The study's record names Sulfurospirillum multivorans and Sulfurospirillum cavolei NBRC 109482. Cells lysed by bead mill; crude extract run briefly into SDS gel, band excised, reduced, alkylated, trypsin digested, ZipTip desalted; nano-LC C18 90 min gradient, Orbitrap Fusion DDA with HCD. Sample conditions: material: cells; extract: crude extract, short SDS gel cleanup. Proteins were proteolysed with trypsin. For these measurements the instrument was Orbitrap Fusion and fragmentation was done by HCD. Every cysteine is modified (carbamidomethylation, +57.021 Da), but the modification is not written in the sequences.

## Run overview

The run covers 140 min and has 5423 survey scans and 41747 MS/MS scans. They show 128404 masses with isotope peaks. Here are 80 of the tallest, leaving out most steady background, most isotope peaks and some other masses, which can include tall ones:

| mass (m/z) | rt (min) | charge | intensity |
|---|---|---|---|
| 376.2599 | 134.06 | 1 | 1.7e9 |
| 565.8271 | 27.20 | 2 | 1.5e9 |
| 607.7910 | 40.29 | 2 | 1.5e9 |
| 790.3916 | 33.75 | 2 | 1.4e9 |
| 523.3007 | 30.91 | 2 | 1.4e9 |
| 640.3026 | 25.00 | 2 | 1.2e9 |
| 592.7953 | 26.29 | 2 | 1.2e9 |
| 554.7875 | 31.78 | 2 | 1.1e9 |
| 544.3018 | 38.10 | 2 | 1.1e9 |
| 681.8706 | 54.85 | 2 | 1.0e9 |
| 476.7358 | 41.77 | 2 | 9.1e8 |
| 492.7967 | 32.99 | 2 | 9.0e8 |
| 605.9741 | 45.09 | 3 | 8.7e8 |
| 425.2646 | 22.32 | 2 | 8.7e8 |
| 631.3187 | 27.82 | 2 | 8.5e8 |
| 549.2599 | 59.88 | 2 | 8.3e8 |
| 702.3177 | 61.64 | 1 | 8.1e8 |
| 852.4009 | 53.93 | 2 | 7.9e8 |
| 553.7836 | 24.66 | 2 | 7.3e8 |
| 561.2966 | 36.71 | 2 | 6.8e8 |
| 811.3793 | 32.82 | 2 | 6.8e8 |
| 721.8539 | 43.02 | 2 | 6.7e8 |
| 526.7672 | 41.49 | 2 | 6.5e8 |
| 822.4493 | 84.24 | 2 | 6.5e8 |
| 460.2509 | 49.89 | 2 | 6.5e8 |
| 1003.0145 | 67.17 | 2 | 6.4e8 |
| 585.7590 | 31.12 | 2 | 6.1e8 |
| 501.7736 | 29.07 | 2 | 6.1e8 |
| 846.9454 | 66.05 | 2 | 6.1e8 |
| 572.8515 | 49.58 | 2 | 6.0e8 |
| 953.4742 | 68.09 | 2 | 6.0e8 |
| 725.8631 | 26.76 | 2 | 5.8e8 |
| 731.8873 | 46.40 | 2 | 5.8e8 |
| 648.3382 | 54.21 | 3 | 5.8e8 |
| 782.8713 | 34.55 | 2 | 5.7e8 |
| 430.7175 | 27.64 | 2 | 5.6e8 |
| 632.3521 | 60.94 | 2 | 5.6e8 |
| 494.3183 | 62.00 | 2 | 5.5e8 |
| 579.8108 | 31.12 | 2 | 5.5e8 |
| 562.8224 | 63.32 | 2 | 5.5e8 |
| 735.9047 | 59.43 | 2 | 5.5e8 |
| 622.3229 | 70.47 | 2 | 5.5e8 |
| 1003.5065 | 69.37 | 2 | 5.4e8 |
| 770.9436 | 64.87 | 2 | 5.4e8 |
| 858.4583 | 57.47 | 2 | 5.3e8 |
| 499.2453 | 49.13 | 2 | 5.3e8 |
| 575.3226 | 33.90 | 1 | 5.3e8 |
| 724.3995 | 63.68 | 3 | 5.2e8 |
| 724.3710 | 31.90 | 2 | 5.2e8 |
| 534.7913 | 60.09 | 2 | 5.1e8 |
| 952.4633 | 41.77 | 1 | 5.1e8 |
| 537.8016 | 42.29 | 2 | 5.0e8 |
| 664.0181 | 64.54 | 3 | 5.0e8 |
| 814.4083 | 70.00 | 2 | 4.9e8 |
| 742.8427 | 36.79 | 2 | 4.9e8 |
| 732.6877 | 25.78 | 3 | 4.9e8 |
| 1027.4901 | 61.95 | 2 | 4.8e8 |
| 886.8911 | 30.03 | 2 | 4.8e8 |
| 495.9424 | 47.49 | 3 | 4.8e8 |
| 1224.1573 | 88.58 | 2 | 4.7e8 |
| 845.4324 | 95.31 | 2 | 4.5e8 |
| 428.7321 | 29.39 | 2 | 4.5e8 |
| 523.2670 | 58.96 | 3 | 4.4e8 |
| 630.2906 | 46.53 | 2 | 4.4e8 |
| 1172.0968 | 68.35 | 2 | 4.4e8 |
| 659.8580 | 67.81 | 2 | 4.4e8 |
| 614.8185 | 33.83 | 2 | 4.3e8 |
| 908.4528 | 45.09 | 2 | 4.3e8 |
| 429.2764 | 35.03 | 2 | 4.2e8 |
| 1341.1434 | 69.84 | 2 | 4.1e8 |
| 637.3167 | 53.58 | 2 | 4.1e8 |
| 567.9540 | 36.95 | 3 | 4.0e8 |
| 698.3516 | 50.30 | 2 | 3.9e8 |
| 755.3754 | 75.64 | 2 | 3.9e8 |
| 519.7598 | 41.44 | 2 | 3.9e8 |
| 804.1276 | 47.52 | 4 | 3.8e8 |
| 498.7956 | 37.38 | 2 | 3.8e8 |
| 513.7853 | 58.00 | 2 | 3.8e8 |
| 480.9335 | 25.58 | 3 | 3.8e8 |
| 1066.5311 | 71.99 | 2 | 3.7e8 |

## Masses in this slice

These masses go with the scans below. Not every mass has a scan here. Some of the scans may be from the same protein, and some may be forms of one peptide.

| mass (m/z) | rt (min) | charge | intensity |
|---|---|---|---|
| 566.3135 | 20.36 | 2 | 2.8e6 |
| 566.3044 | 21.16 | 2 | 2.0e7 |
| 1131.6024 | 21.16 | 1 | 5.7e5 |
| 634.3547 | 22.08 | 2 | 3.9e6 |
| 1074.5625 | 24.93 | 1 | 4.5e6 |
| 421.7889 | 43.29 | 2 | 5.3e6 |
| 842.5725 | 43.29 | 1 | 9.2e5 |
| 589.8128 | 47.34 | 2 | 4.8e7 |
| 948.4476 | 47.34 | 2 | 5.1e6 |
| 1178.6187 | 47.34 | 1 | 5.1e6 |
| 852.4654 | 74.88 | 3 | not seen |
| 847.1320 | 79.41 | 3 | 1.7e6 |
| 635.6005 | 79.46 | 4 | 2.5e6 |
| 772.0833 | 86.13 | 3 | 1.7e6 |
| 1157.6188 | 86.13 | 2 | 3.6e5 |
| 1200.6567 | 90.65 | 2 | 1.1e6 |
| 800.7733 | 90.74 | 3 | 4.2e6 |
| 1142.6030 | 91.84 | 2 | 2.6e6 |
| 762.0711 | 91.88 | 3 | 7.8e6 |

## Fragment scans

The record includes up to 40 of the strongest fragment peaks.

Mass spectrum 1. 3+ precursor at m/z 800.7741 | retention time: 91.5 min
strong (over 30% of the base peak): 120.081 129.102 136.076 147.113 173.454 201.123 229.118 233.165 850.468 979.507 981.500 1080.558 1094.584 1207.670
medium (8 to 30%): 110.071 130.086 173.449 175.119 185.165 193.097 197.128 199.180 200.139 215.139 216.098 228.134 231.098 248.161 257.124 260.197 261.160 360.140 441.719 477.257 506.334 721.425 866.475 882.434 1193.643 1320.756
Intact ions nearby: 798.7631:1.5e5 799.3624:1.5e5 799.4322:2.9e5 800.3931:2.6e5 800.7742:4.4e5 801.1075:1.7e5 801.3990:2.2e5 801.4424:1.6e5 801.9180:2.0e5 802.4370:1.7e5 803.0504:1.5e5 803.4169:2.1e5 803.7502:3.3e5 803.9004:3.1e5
Peak assignments: 110.07 = immonium H, 120.08 = immonium F, 129.10 = y1-H2O, 130.09 = y1-NH3, 147.11 = y1, 197.13 = internal-IT-H2O, 201.12 = a2, 215.14 = internal-IT, 216.10 = internal-SQ, 229.12 = b2, 231.10 = internal-TE, 260.20 = y2, 360.14 = internal-TEE, 441.72 = b8 2+, 506.33 = y4, 721.43 = y6, 850.47 = y7, 882.43 = b8, 979.51 = y8, 981.50 = b9, 1080.56 = y9, 1094.58 = b10, 1193.64 = y10, 1207.67 = b11, 1320.76 = b12
Plausible peptides: {"DLSQITSHVLLITEESQFVIK": "near certain"}

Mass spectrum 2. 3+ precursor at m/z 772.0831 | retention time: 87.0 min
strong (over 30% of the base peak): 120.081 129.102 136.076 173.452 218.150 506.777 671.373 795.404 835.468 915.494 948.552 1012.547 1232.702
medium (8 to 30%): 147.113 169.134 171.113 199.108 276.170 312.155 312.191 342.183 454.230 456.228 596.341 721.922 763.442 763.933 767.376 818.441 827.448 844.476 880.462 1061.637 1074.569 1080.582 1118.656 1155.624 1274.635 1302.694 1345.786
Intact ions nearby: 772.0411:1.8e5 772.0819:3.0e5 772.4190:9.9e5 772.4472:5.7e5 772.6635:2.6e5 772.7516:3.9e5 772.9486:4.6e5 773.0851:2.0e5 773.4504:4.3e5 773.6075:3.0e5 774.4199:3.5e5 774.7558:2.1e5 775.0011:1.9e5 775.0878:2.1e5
Peak assignments: 120.08 = immonium F, 129.10 = y1-H2O, 147.11 = y1, 218.15 = y2, 276.17 = b2, 312.16 = internal-PVD, 342.18 = internal-LPM, 454.23 = internal-PQID, 456.23 = internal-PMLN, 506.78 = y9 2+, 671.37 = y6, 818.44 = y7, 827.45 = b7-NH3, 844.48 = b7, 915.49 = y8, 1012.55 = y9, 1155.62 = b10, 1274.64 = y11, 1302.69 = b11
Plausible peptides: {"FKLPMLNPVDFPPFPQIDAK": "near certain"}

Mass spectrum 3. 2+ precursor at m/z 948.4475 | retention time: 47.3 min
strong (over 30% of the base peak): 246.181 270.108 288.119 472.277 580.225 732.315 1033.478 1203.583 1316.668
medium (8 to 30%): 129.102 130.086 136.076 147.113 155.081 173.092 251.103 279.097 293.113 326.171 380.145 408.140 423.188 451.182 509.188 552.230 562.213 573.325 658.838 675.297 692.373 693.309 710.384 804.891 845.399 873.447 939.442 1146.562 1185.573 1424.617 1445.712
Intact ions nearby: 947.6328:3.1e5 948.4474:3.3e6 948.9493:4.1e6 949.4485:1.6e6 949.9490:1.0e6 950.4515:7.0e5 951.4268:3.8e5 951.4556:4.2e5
Peak assignments: 129.10 = y1-H2O, 130.09 = y1-NH3, 136.08 = immonium Y, 147.11 = y1, 155.08 = b2-H2O, 173.09 = b2, 246.18 = y2, 251.10 = internal-DY-CO, 270.11 = b3-H2O, 279.10 = internal-DY, 288.12 = b3, 293.11 = internal-YE, 326.17 = internal-PEV, 380.15 = internal-TDY, 408.14 = internal-DYE, 423.19 = a4, 451.18 = b4, 472.28 = y4, 509.19 = internal-TDYE, 552.23 = a5, 562.21 = b5-H2O, 573.33 = y5, 580.23 = b5, 658.84 = y11 2+, 675.30 = b6-H2O, 692.37 = y6-H2O, 693.31 = b6, 710.38 = y6, 732.32 = b7-H2O, 804.89 = y13 2+, 845.40 = b8-H2O, 873.45 = y7, 939.44 = precursor-H2O 2+, 1033.48 = y8, 1146.56 = y9, 1185.57 = y10-H2O, 1203.58 = y10, 1316.67 = y11, 1424.62 = b12, 1445.71 = y12
Plausible peptides: {"ATDYEIGLCYHTPEVK": "near certain"}

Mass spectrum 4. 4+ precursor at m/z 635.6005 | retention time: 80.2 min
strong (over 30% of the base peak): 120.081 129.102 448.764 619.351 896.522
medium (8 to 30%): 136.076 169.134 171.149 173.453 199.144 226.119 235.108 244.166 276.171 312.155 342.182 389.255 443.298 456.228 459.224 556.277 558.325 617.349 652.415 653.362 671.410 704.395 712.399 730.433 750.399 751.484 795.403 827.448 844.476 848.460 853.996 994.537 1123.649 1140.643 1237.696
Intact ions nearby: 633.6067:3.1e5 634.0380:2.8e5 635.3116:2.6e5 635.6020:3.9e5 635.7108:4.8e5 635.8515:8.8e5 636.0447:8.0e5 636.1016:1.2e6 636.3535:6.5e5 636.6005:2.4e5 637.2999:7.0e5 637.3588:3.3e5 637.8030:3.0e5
Compared with scan 2, the neutral mass is about 225.15 Da heavier. The peaks in common include scan 2's b2 and b7. Shifted by that mass, divided by the ion's charge: that scan's y2 to 443.30 (y4 here), y6 to 896.52 (y8 here), y8 to 1140.64 (y10 here), y9 to 1237.70 (y11 here), y9 2+ to 619.35 (y11 2+ here).
Peak assignments: 120.08 = immonium F, 129.10 = y1-H2O, 226.12 = internal-PQ, 244.17 = y2, 276.17 = b2, 312.16 = internal-PVD, 342.18 = internal-LPM, 389.26 = b3, 443.30 = y4, 448.76 = y8 2+, 456.23 = internal-PMLN, 459.22 = internal-PVDF, 556.28 = internal-PVDFP, 558.33 = y5, 617.35 = b5, 619.35 = y11 2+, 653.36 = internal-PQIDAK, 671.41 = y6, 730.43 = b6, 750.40 = y13 2+, 827.45 = b7-NH3, 844.48 = b7, 848.46 = y15 2+, 896.52 = y8, 1140.64 = y10, 1237.70 = y11
Plausible peptides: {"FKLPMLNPVDFPPFPQIDAKPK": "near certain"}

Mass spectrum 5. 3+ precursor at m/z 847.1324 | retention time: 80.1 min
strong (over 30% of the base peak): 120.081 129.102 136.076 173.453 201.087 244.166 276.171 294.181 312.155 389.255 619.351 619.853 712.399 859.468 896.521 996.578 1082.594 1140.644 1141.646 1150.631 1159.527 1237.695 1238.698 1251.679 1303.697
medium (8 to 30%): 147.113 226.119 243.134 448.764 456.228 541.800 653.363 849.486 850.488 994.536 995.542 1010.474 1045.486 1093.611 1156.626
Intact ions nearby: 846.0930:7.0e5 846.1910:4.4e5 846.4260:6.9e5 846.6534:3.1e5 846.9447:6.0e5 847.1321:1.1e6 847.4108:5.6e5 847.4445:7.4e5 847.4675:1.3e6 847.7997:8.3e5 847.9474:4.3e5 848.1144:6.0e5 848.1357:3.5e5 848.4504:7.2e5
The same neutral mass as scan 4, in a different charge state and at about the same time. The peaks in common include scan 4's b2, b3, y2, y8, y8 2+, y10, y11 and y11 2+.
Peak assignments: 120.08 = immonium F, 129.10 = y1-H2O, 147.11 = y1, 244.17 = y2, 276.17 = b2, 312.16 = internal-PVD, 389.26 = b3, 448.76 = y8 2+, 456.23 = internal-PMLN, 619.35 = y11 2+, 619.85 = y11 2+ isotope, 653.36 = internal-PQIDAK, 896.52 = y8, 1140.64 = y10, 1141.65 = y10 isotope, 1237.70 = y11, 1238.70 = y11 isotope
Plausible peptides: {"FKLPMLNPVDFPPFPQIDAKPK": "very likely"}

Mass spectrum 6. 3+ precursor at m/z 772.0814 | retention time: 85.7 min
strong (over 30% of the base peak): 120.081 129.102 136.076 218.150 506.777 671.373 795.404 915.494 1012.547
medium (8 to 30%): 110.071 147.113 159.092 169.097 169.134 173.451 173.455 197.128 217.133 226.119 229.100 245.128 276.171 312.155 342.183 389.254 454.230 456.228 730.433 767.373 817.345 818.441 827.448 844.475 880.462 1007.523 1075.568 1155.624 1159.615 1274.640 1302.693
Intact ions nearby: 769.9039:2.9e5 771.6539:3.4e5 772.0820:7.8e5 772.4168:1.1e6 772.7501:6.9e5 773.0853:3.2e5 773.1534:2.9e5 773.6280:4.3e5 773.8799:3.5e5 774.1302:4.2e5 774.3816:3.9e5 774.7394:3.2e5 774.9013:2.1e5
Same precursor as scan 2. Shared peaks include that scan's y1, y2, y6, y7, y8, y9, y9 2+ and y11.
Peak assignments: 120.08 = immonium F, 129.10 = y1-H2O, 147.11 = y1, 169.13 = internal-PV-CO, 197.13 = internal-PV, 217.13 = internal-FP-CO, 218.15 = y2, 226.12 = internal-PQ, 229.10 = internal-PM, 245.13 = internal-FP, 276.17 = b2, 312.16 = internal-PVD, 342.18 = internal-LPM, 389.25 = b3, 454.23 = internal-PQID, 456.23 = internal-PMLN, 506.78 = y9 2+, 671.37 = y6, 730.43 = b6, 818.44 = y7, 827.45 = b7-NH3, 844.48 = b7, 915.49 = y8, 1012.55 = y9, 1075.57 = b19-H2O 2+, 1155.62 = b10, 1159.62 = y10, 1274.64 = y11, 1302.69 = b11
Plausible peptides: {"FKLPMLNPVDFPPFPQIDAK": "near certain"}

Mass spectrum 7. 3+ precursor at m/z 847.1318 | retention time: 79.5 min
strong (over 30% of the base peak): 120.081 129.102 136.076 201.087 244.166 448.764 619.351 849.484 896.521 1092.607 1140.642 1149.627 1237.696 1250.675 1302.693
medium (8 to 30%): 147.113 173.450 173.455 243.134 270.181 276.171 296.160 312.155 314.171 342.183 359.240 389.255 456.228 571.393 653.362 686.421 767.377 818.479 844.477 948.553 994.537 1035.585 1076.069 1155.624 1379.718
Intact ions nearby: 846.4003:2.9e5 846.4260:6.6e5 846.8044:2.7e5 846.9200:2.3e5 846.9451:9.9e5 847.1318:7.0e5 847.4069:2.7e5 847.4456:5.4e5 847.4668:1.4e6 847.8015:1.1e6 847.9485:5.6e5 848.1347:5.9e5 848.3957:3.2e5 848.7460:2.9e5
The same neutral mass as scan 4, at another charge. Recurring here: scan 4's b3, b7, y2, y8, y8 2+, y10, y11 and y11 2+.
Peak assignments: 120.08 = immonium F, 129.10 = y1-H2O, 147.11 = y1, 244.17 = y2, 276.17 = b2, 312.16 = internal-PVD, 342.18 = internal-LPM, 389.26 = b3, 448.76 = y8 2+, 456.23 = internal-PMLN, 619.35 = y11 2+, 653.36 = internal-PQIDAK, 844.48 = b7, 896.52 = y8, 1076.07 = y19 2+, 1140.64 = y10, 1155.62 = b10, 1237.70 = y11, 1302.69 = b11
Plausible peptides: {"FKLPMLNPVDFPPFPQIDAKPK": "very likely"}

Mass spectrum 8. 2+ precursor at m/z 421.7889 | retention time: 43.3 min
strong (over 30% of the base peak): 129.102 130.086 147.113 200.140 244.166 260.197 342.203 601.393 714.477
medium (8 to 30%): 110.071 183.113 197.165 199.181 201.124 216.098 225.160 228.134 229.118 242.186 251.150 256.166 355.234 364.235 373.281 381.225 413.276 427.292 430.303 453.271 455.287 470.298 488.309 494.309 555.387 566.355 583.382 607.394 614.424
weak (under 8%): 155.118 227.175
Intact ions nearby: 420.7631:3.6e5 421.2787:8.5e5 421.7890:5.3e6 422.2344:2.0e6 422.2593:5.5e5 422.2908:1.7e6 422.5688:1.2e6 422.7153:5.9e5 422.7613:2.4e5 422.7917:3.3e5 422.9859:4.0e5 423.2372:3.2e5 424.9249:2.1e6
Peak assignments: 129.10 = y1-H2O, 130.09 = y1-NH3, 147.11 = y1, 199.18 = internal-LL-CO, 201.12 = internal-LD-CO, 225.16 = b2-NH3, 227.18 = internal-LL, 229.12 = internal-LD, 242.19 = b2, 260.20 = y2, 342.20 = internal-LLD, 373.28 = y3, 413.28 = precursor-NH3 2+, 453.27 = b4-NH3, 455.29 = internal-LLDI, 470.30 = b4, 488.31 = y4, 555.39 = a5, 566.36 = b5-NH3, 583.38 = b5, 601.39 = y5, 714.48 = y6
Plausible peptides: {"KLLDIIK": "very likely", "KLIDILK": "long shot", "KLLDLLK": "long shot"}

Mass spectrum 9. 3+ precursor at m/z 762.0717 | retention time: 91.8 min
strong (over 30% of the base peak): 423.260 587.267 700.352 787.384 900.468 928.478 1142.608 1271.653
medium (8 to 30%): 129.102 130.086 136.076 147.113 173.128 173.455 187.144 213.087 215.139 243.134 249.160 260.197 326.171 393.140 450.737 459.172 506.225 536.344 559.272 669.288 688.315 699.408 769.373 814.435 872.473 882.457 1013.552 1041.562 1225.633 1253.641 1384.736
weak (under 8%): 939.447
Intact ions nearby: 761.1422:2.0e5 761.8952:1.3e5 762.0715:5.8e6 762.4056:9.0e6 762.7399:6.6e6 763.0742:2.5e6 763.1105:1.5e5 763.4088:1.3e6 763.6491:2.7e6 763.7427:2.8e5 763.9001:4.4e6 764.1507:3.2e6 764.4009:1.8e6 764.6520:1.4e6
Peak assignments: 129.10 = y1-H2O, 130.09 = y1-NH3, 136.08 = immonium Y, 147.11 = y1, 173.13 = a2, 187.14 = internal-TI-CO, 215.14 = internal-TI, 243.13 = internal-LE, 260.20 = y2, 393.14 = internal-NDY, 423.26 = y3, 450.74 = b8 2+, 459.17 = internal-DDEV, 506.23 = internal-INDY, 536.34 = y4, 559.27 = b5, 688.32 = b6, 699.41 = y5, 769.37 = b7-H2O, 787.38 = b7, 814.44 = y6, 872.47 = a8, 882.46 = b8-H2O, 900.47 = b8, 928.48 = y7, 1013.55 = b9, 1041.56 = y8, 1142.61 = precursor 2+, 1225.63 = b11-H2O, 1253.64 = y10-H2O, 1271.65 = y10, 1384.74 = y11
Plausible peptides: {"SLKDDEVILETINDYLYIK": "near certain"}

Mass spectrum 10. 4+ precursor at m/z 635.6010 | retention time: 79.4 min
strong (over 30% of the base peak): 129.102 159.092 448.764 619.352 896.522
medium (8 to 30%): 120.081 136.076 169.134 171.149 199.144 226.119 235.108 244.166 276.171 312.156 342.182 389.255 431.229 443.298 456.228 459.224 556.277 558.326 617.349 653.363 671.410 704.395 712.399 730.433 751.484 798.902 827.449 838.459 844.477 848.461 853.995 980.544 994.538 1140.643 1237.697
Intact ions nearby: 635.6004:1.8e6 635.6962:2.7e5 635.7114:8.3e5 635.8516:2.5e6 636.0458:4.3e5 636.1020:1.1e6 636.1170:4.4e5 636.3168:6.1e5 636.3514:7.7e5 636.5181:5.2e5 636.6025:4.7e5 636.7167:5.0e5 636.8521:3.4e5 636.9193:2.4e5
Same neutral mass as scan 5, at another charge. Shared peaks include scan 5's b2, b3, y2, y8, y8 2+, y10, y11 and y11 2+.
Peak assignments: 120.08 = immonium F, 129.10 = y1-H2O, 226.12 = internal-PQ, 244.17 = y2, 276.17 = b2, 312.16 = internal-PVD, 342.18 = internal-FPP, 389.26 = b3, 443.30 = y4, 448.76 = y8 2+, 456.23 = internal-PMLN, 459.22 = internal-PVDF, 556.28 = internal-PVDFP, 558.33 = y5, 617.35 = b5, 619.35 = y11 2+, 653.36 = internal-PQIDAK, 671.41 = y6, 730.43 = b6, 827.45 = b7-NH3, 844.48 = b7, 848.46 = y15 2+, 896.52 = y8, 1140.64 = y10, 1237.70 = y11
Plausible peptides: {"FKLPMLNPVDFPPFPQIDAKPK": "near certain"}

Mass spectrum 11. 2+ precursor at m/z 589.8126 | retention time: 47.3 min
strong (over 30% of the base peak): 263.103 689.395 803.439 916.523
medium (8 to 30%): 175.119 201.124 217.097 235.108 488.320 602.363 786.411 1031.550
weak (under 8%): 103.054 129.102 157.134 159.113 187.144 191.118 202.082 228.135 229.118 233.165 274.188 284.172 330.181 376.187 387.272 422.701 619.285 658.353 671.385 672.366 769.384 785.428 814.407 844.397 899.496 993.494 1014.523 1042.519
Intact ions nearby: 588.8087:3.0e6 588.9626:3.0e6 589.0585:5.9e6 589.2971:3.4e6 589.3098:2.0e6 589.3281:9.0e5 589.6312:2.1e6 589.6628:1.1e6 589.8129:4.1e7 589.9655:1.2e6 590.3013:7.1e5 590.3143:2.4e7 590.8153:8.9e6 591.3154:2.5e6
Peak assignments: 175.12 = y1, 201.12 = internal-DI-CO, 202.08 = internal-NS, 228.14 = internal-IN, 229.12 = internal-DI, 235.11 = a2, 263.10 = b2, 274.19 = y2, 376.19 = b3, 387.27 = y3, 488.32 = y4, 602.36 = y5, 671.39 = y6-H2O, 672.37 = y6-NH3, 689.40 = y6, 785.43 = y7-H2O, 786.41 = y7-NH3, 803.44 = y7, 899.50 = y8-NH3, 916.52 = y8, 1014.52 = y9-NH3, 1031.55 = y9
Plausible peptides: {"FDINSNTLVR": "near certain"}

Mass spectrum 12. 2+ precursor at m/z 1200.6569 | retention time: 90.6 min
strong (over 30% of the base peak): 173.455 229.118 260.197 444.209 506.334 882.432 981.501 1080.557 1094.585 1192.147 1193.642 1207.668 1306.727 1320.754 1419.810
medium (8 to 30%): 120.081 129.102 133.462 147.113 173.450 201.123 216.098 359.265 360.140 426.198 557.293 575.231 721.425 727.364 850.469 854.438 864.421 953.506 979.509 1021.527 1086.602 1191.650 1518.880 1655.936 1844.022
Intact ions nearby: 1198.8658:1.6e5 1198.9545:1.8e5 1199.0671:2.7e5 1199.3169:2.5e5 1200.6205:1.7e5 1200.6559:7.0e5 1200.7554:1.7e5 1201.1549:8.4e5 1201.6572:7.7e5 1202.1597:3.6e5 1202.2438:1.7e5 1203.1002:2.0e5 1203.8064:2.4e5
The same neutral mass as scan 1, in a different charge state. Shared peaks include that scan's y1, y2, y4, y6, y7, y8, y9 and y10.
Peak assignments: 120.08 = immonium F, 129.10 = y1-H2O, 147.11 = y1, 201.12 = a2, 216.10 = internal-SQ, 229.12 = b2, 260.20 = y2, 359.27 = y3, 360.14 = internal-TEE, 426.20 = b4-H2O, 444.21 = b4, 506.33 = y4, 557.29 = b5, 721.43 = y6, 727.36 = b7-H2O, 850.47 = y7, 854.44 = a8, 864.42 = b8-H2O, 882.43 = b8, 953.51 = a9, 979.51 = y8, 981.50 = b9, 1021.53 = b18 2+, 1080.56 = y9, 1086.60 = y19 2+, 1094.59 = b10, 1191.65 = precursor-H2O 2+, 1192.15 = precursor-NH3 2+, 1193.64 = y10, 1207.67 = b11, 1306.73 = y11, 1320.75 = b12, 1419.81 = y12, 1518.88 = y13, 1655.94 = y14, 1844.02 = y16
Plausible peptides: {"DLSQITSHVLLITEESQFVIK": "near certain"}

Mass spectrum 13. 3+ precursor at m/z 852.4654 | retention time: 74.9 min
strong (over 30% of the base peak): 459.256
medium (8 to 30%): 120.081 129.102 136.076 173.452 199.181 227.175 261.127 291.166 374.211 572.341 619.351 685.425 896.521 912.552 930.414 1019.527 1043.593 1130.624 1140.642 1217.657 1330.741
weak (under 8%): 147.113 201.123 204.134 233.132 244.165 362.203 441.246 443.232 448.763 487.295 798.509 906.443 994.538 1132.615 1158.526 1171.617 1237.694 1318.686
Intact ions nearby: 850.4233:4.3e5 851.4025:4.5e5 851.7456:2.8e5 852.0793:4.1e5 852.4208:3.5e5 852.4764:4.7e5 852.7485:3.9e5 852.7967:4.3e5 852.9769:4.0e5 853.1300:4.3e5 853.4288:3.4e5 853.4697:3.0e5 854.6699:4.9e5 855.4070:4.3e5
Against scan 5, the neutral mass is about 16.00 Da heavier. Recurring here: that scan's y1, y2, y8, y8 2+, y10, y11 and y11 2+.
Peak assignments: 120.08 = immonium F, 129.10 = y1-H2O, 147.11 = y1, 244.17 = y2, 448.76 = y8 2+, 619.35 = y11 2+, 896.52 = y8, 1043.59 = y9, 1140.64 = y10, 1171.62 = b10, 1237.69 = y11, 1318.69 = b11
Plausible peptides: {"FKLPM(+15.99)LNPVDFPPFPQIDAKPK": "very likely"}
Further peaks fit a co-eluting peptide: ILM(+15.99)LSSMNILLPASGK [z=2] - 204.13 = y2, 227.18 = b2, 291.17 = y3, 362.20 = y4, 374.21 = b3, 459.26 = y5, 487.30 = b4, 572.34 = y6, 685.43 = y7, 798.51 = y8, 906.44 = b8, 912.55 = y9, 1019.53 = b9, 1130.62 = y11, 1132.62 = b10, 1217.66 = y12, 1330.74 = y13

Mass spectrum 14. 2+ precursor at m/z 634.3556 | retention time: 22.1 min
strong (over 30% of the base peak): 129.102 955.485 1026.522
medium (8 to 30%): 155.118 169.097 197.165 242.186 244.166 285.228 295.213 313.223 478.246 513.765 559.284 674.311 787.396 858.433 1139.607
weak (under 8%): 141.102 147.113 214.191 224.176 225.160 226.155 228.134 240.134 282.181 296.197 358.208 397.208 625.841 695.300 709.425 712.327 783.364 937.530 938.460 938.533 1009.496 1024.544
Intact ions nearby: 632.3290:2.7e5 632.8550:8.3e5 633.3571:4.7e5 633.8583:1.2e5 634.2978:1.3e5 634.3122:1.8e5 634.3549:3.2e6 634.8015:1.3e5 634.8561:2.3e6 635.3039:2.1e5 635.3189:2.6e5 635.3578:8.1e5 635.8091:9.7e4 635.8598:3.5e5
Peak assignments: 129.10 = y1-H2O, 141.10 = internal-AP-CO, 147.11 = y1, 169.10 = internal-AP, 214.19 = a2, 224.18 = b2-H2O, 225.16 = b2-NH3, 226.16 = y2-H2O, 240.13 = internal-APA, 242.19 = b2, 244.17 = y2, 282.18 = internal-IAP, 285.23 = a3, 295.21 = b3-H2O, 296.20 = b3-NH3, 313.22 = b3, 358.21 = y3, 397.21 = internal-PAID, 478.25 = y9 2+, 513.77 = y10 2+, 559.28 = y5, 625.84 = precursor-NH3 2+, 674.31 = y6, 709.43 = b7, 787.40 = y7, 858.43 = y8, 938.46 = y9-NH3, 955.49 = y9, 1009.50 = y10-NH3, 1024.54 = b10, 1026.52 = y10, 1139.61 = y11
Plausible peptides: {"KIAPAIDSNNPK": "near certain"}

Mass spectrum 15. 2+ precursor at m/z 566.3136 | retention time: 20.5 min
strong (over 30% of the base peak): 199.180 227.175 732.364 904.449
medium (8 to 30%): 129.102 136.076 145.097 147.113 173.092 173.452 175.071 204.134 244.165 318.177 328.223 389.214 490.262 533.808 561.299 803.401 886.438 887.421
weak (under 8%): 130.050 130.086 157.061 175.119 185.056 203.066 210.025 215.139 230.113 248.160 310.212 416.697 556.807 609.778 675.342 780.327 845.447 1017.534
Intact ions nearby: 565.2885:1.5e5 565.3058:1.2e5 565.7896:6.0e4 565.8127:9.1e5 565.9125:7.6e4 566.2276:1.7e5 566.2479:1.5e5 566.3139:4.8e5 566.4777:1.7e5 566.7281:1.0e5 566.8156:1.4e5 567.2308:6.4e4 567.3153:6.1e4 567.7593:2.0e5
Peak assignments: 129.10 = y1-H2O, 130.09 = y1-NH3, 145.10 = internal-TA-CO, 147.11 = y1, 173.09 = internal-TA, 199.18 = a2, 204.13 = y2, 215.14 = internal-IT, 227.18 = b2, 230.11 = internal-TAG, 310.21 = b3-H2O, 318.18 = y3, 328.22 = b3, 389.21 = y4, 490.26 = y5, 556.81 = precursor-H2O 2+, 561.30 = y6, 675.34 = y7, 732.36 = y8, 803.40 = y9, 886.44 = y10-H2O, 887.42 = y10-NH3, 904.45 = y10, 1017.53 = y11
Plausible peptides: {"IITAGNATANGK selected as M+1": "near certain"}

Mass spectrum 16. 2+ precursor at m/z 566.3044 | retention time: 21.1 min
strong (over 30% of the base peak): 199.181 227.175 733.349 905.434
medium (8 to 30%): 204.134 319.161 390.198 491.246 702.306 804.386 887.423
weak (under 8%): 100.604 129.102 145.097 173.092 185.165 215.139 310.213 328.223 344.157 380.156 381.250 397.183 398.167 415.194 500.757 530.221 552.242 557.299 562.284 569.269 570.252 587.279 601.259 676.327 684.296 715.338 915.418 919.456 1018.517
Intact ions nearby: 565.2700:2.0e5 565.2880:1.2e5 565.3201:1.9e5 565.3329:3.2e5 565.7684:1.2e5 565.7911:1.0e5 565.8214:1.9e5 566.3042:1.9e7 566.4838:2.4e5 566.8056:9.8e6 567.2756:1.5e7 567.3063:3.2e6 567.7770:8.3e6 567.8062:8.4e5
Peak assignments: 129.10 = y1-H2O, 145.10 = internal-TA-CO, 173.09 = internal-TA, 199.18 = a2, 204.13 = y2, 215.14 = internal-IT, 227.18 = b2, 310.21 = b3-H2O, 319.16 = y3, 328.22 = b3, 344.16 = internal-TAGN, 381.25 = b4-H2O, 390.20 = y4, 491.25 = y5, 500.76 = y11-H2O 2+, 557.30 = precursor-H2O 2+, 562.28 = y6, 676.33 = y7, 715.34 = y8-H2O, 733.35 = y8, 804.39 = y9, 887.42 = y10-H2O, 905.43 = y10, 1018.52 = y11
Plausible peptides: {"IITAGNATAN(+0.98)GK": "near certain"}

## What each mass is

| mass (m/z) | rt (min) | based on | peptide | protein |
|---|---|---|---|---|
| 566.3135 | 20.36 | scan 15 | IITAGNATANGK selected as M+1 | dnaN |
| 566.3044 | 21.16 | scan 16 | IITAGNATAN(+0.98)GK | dnaN |
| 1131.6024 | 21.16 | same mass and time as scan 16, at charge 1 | IITAGNATAN(+0.98)GK | dnaN |
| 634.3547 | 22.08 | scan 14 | KIAPAIDSNNPK | dnaN |
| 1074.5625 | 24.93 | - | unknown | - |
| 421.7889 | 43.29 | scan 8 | KLLDIIK | dnaN |
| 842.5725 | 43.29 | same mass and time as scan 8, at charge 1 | KLLDIIK | dnaN |
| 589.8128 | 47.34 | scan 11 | FDINSNTLVR | dnaN |
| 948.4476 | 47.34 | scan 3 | ATDYEIGLCYHTPEVK | dnaN |
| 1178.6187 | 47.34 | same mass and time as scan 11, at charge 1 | FDINSNTLVR | dnaN |
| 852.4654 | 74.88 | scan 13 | FKLPM(+15.99)LNPVDFPPFPQIDAKPK | dnaN |
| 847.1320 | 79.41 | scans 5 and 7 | FKLPMLNPVDFPPFPQIDAKPK | dnaN |
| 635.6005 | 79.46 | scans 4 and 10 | FKLPMLNPVDFPPFPQIDAKPK | dnaN |
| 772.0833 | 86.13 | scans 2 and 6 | FKLPMLNPVDFPPFPQIDAK | dnaN |
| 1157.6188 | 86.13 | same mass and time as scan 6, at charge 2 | FKLPMLNPVDFPPFPQIDAK | dnaN |
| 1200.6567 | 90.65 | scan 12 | DLSQITSHVLLITEESQFVIK | dnaN |
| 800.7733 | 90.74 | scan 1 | DLSQITSHVLLITEESQFVIK | dnaN |
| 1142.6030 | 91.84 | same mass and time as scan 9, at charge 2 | SLKDDEVILETINDYLYIK | dnaN |
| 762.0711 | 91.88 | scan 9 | SLKDDEVILETINDYLYIK | dnaN |

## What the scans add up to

- Scans 1, 2, 3, 4, 5, 6, 7, 8, 9, 10, 11, 12, 13, 14, 15 and 16: 9 peptides of Beta sliding clamp (dnaN, A0AA86AKS2). These scans cover residues 25-99, 105-136 and 140-151 of its 355 residues.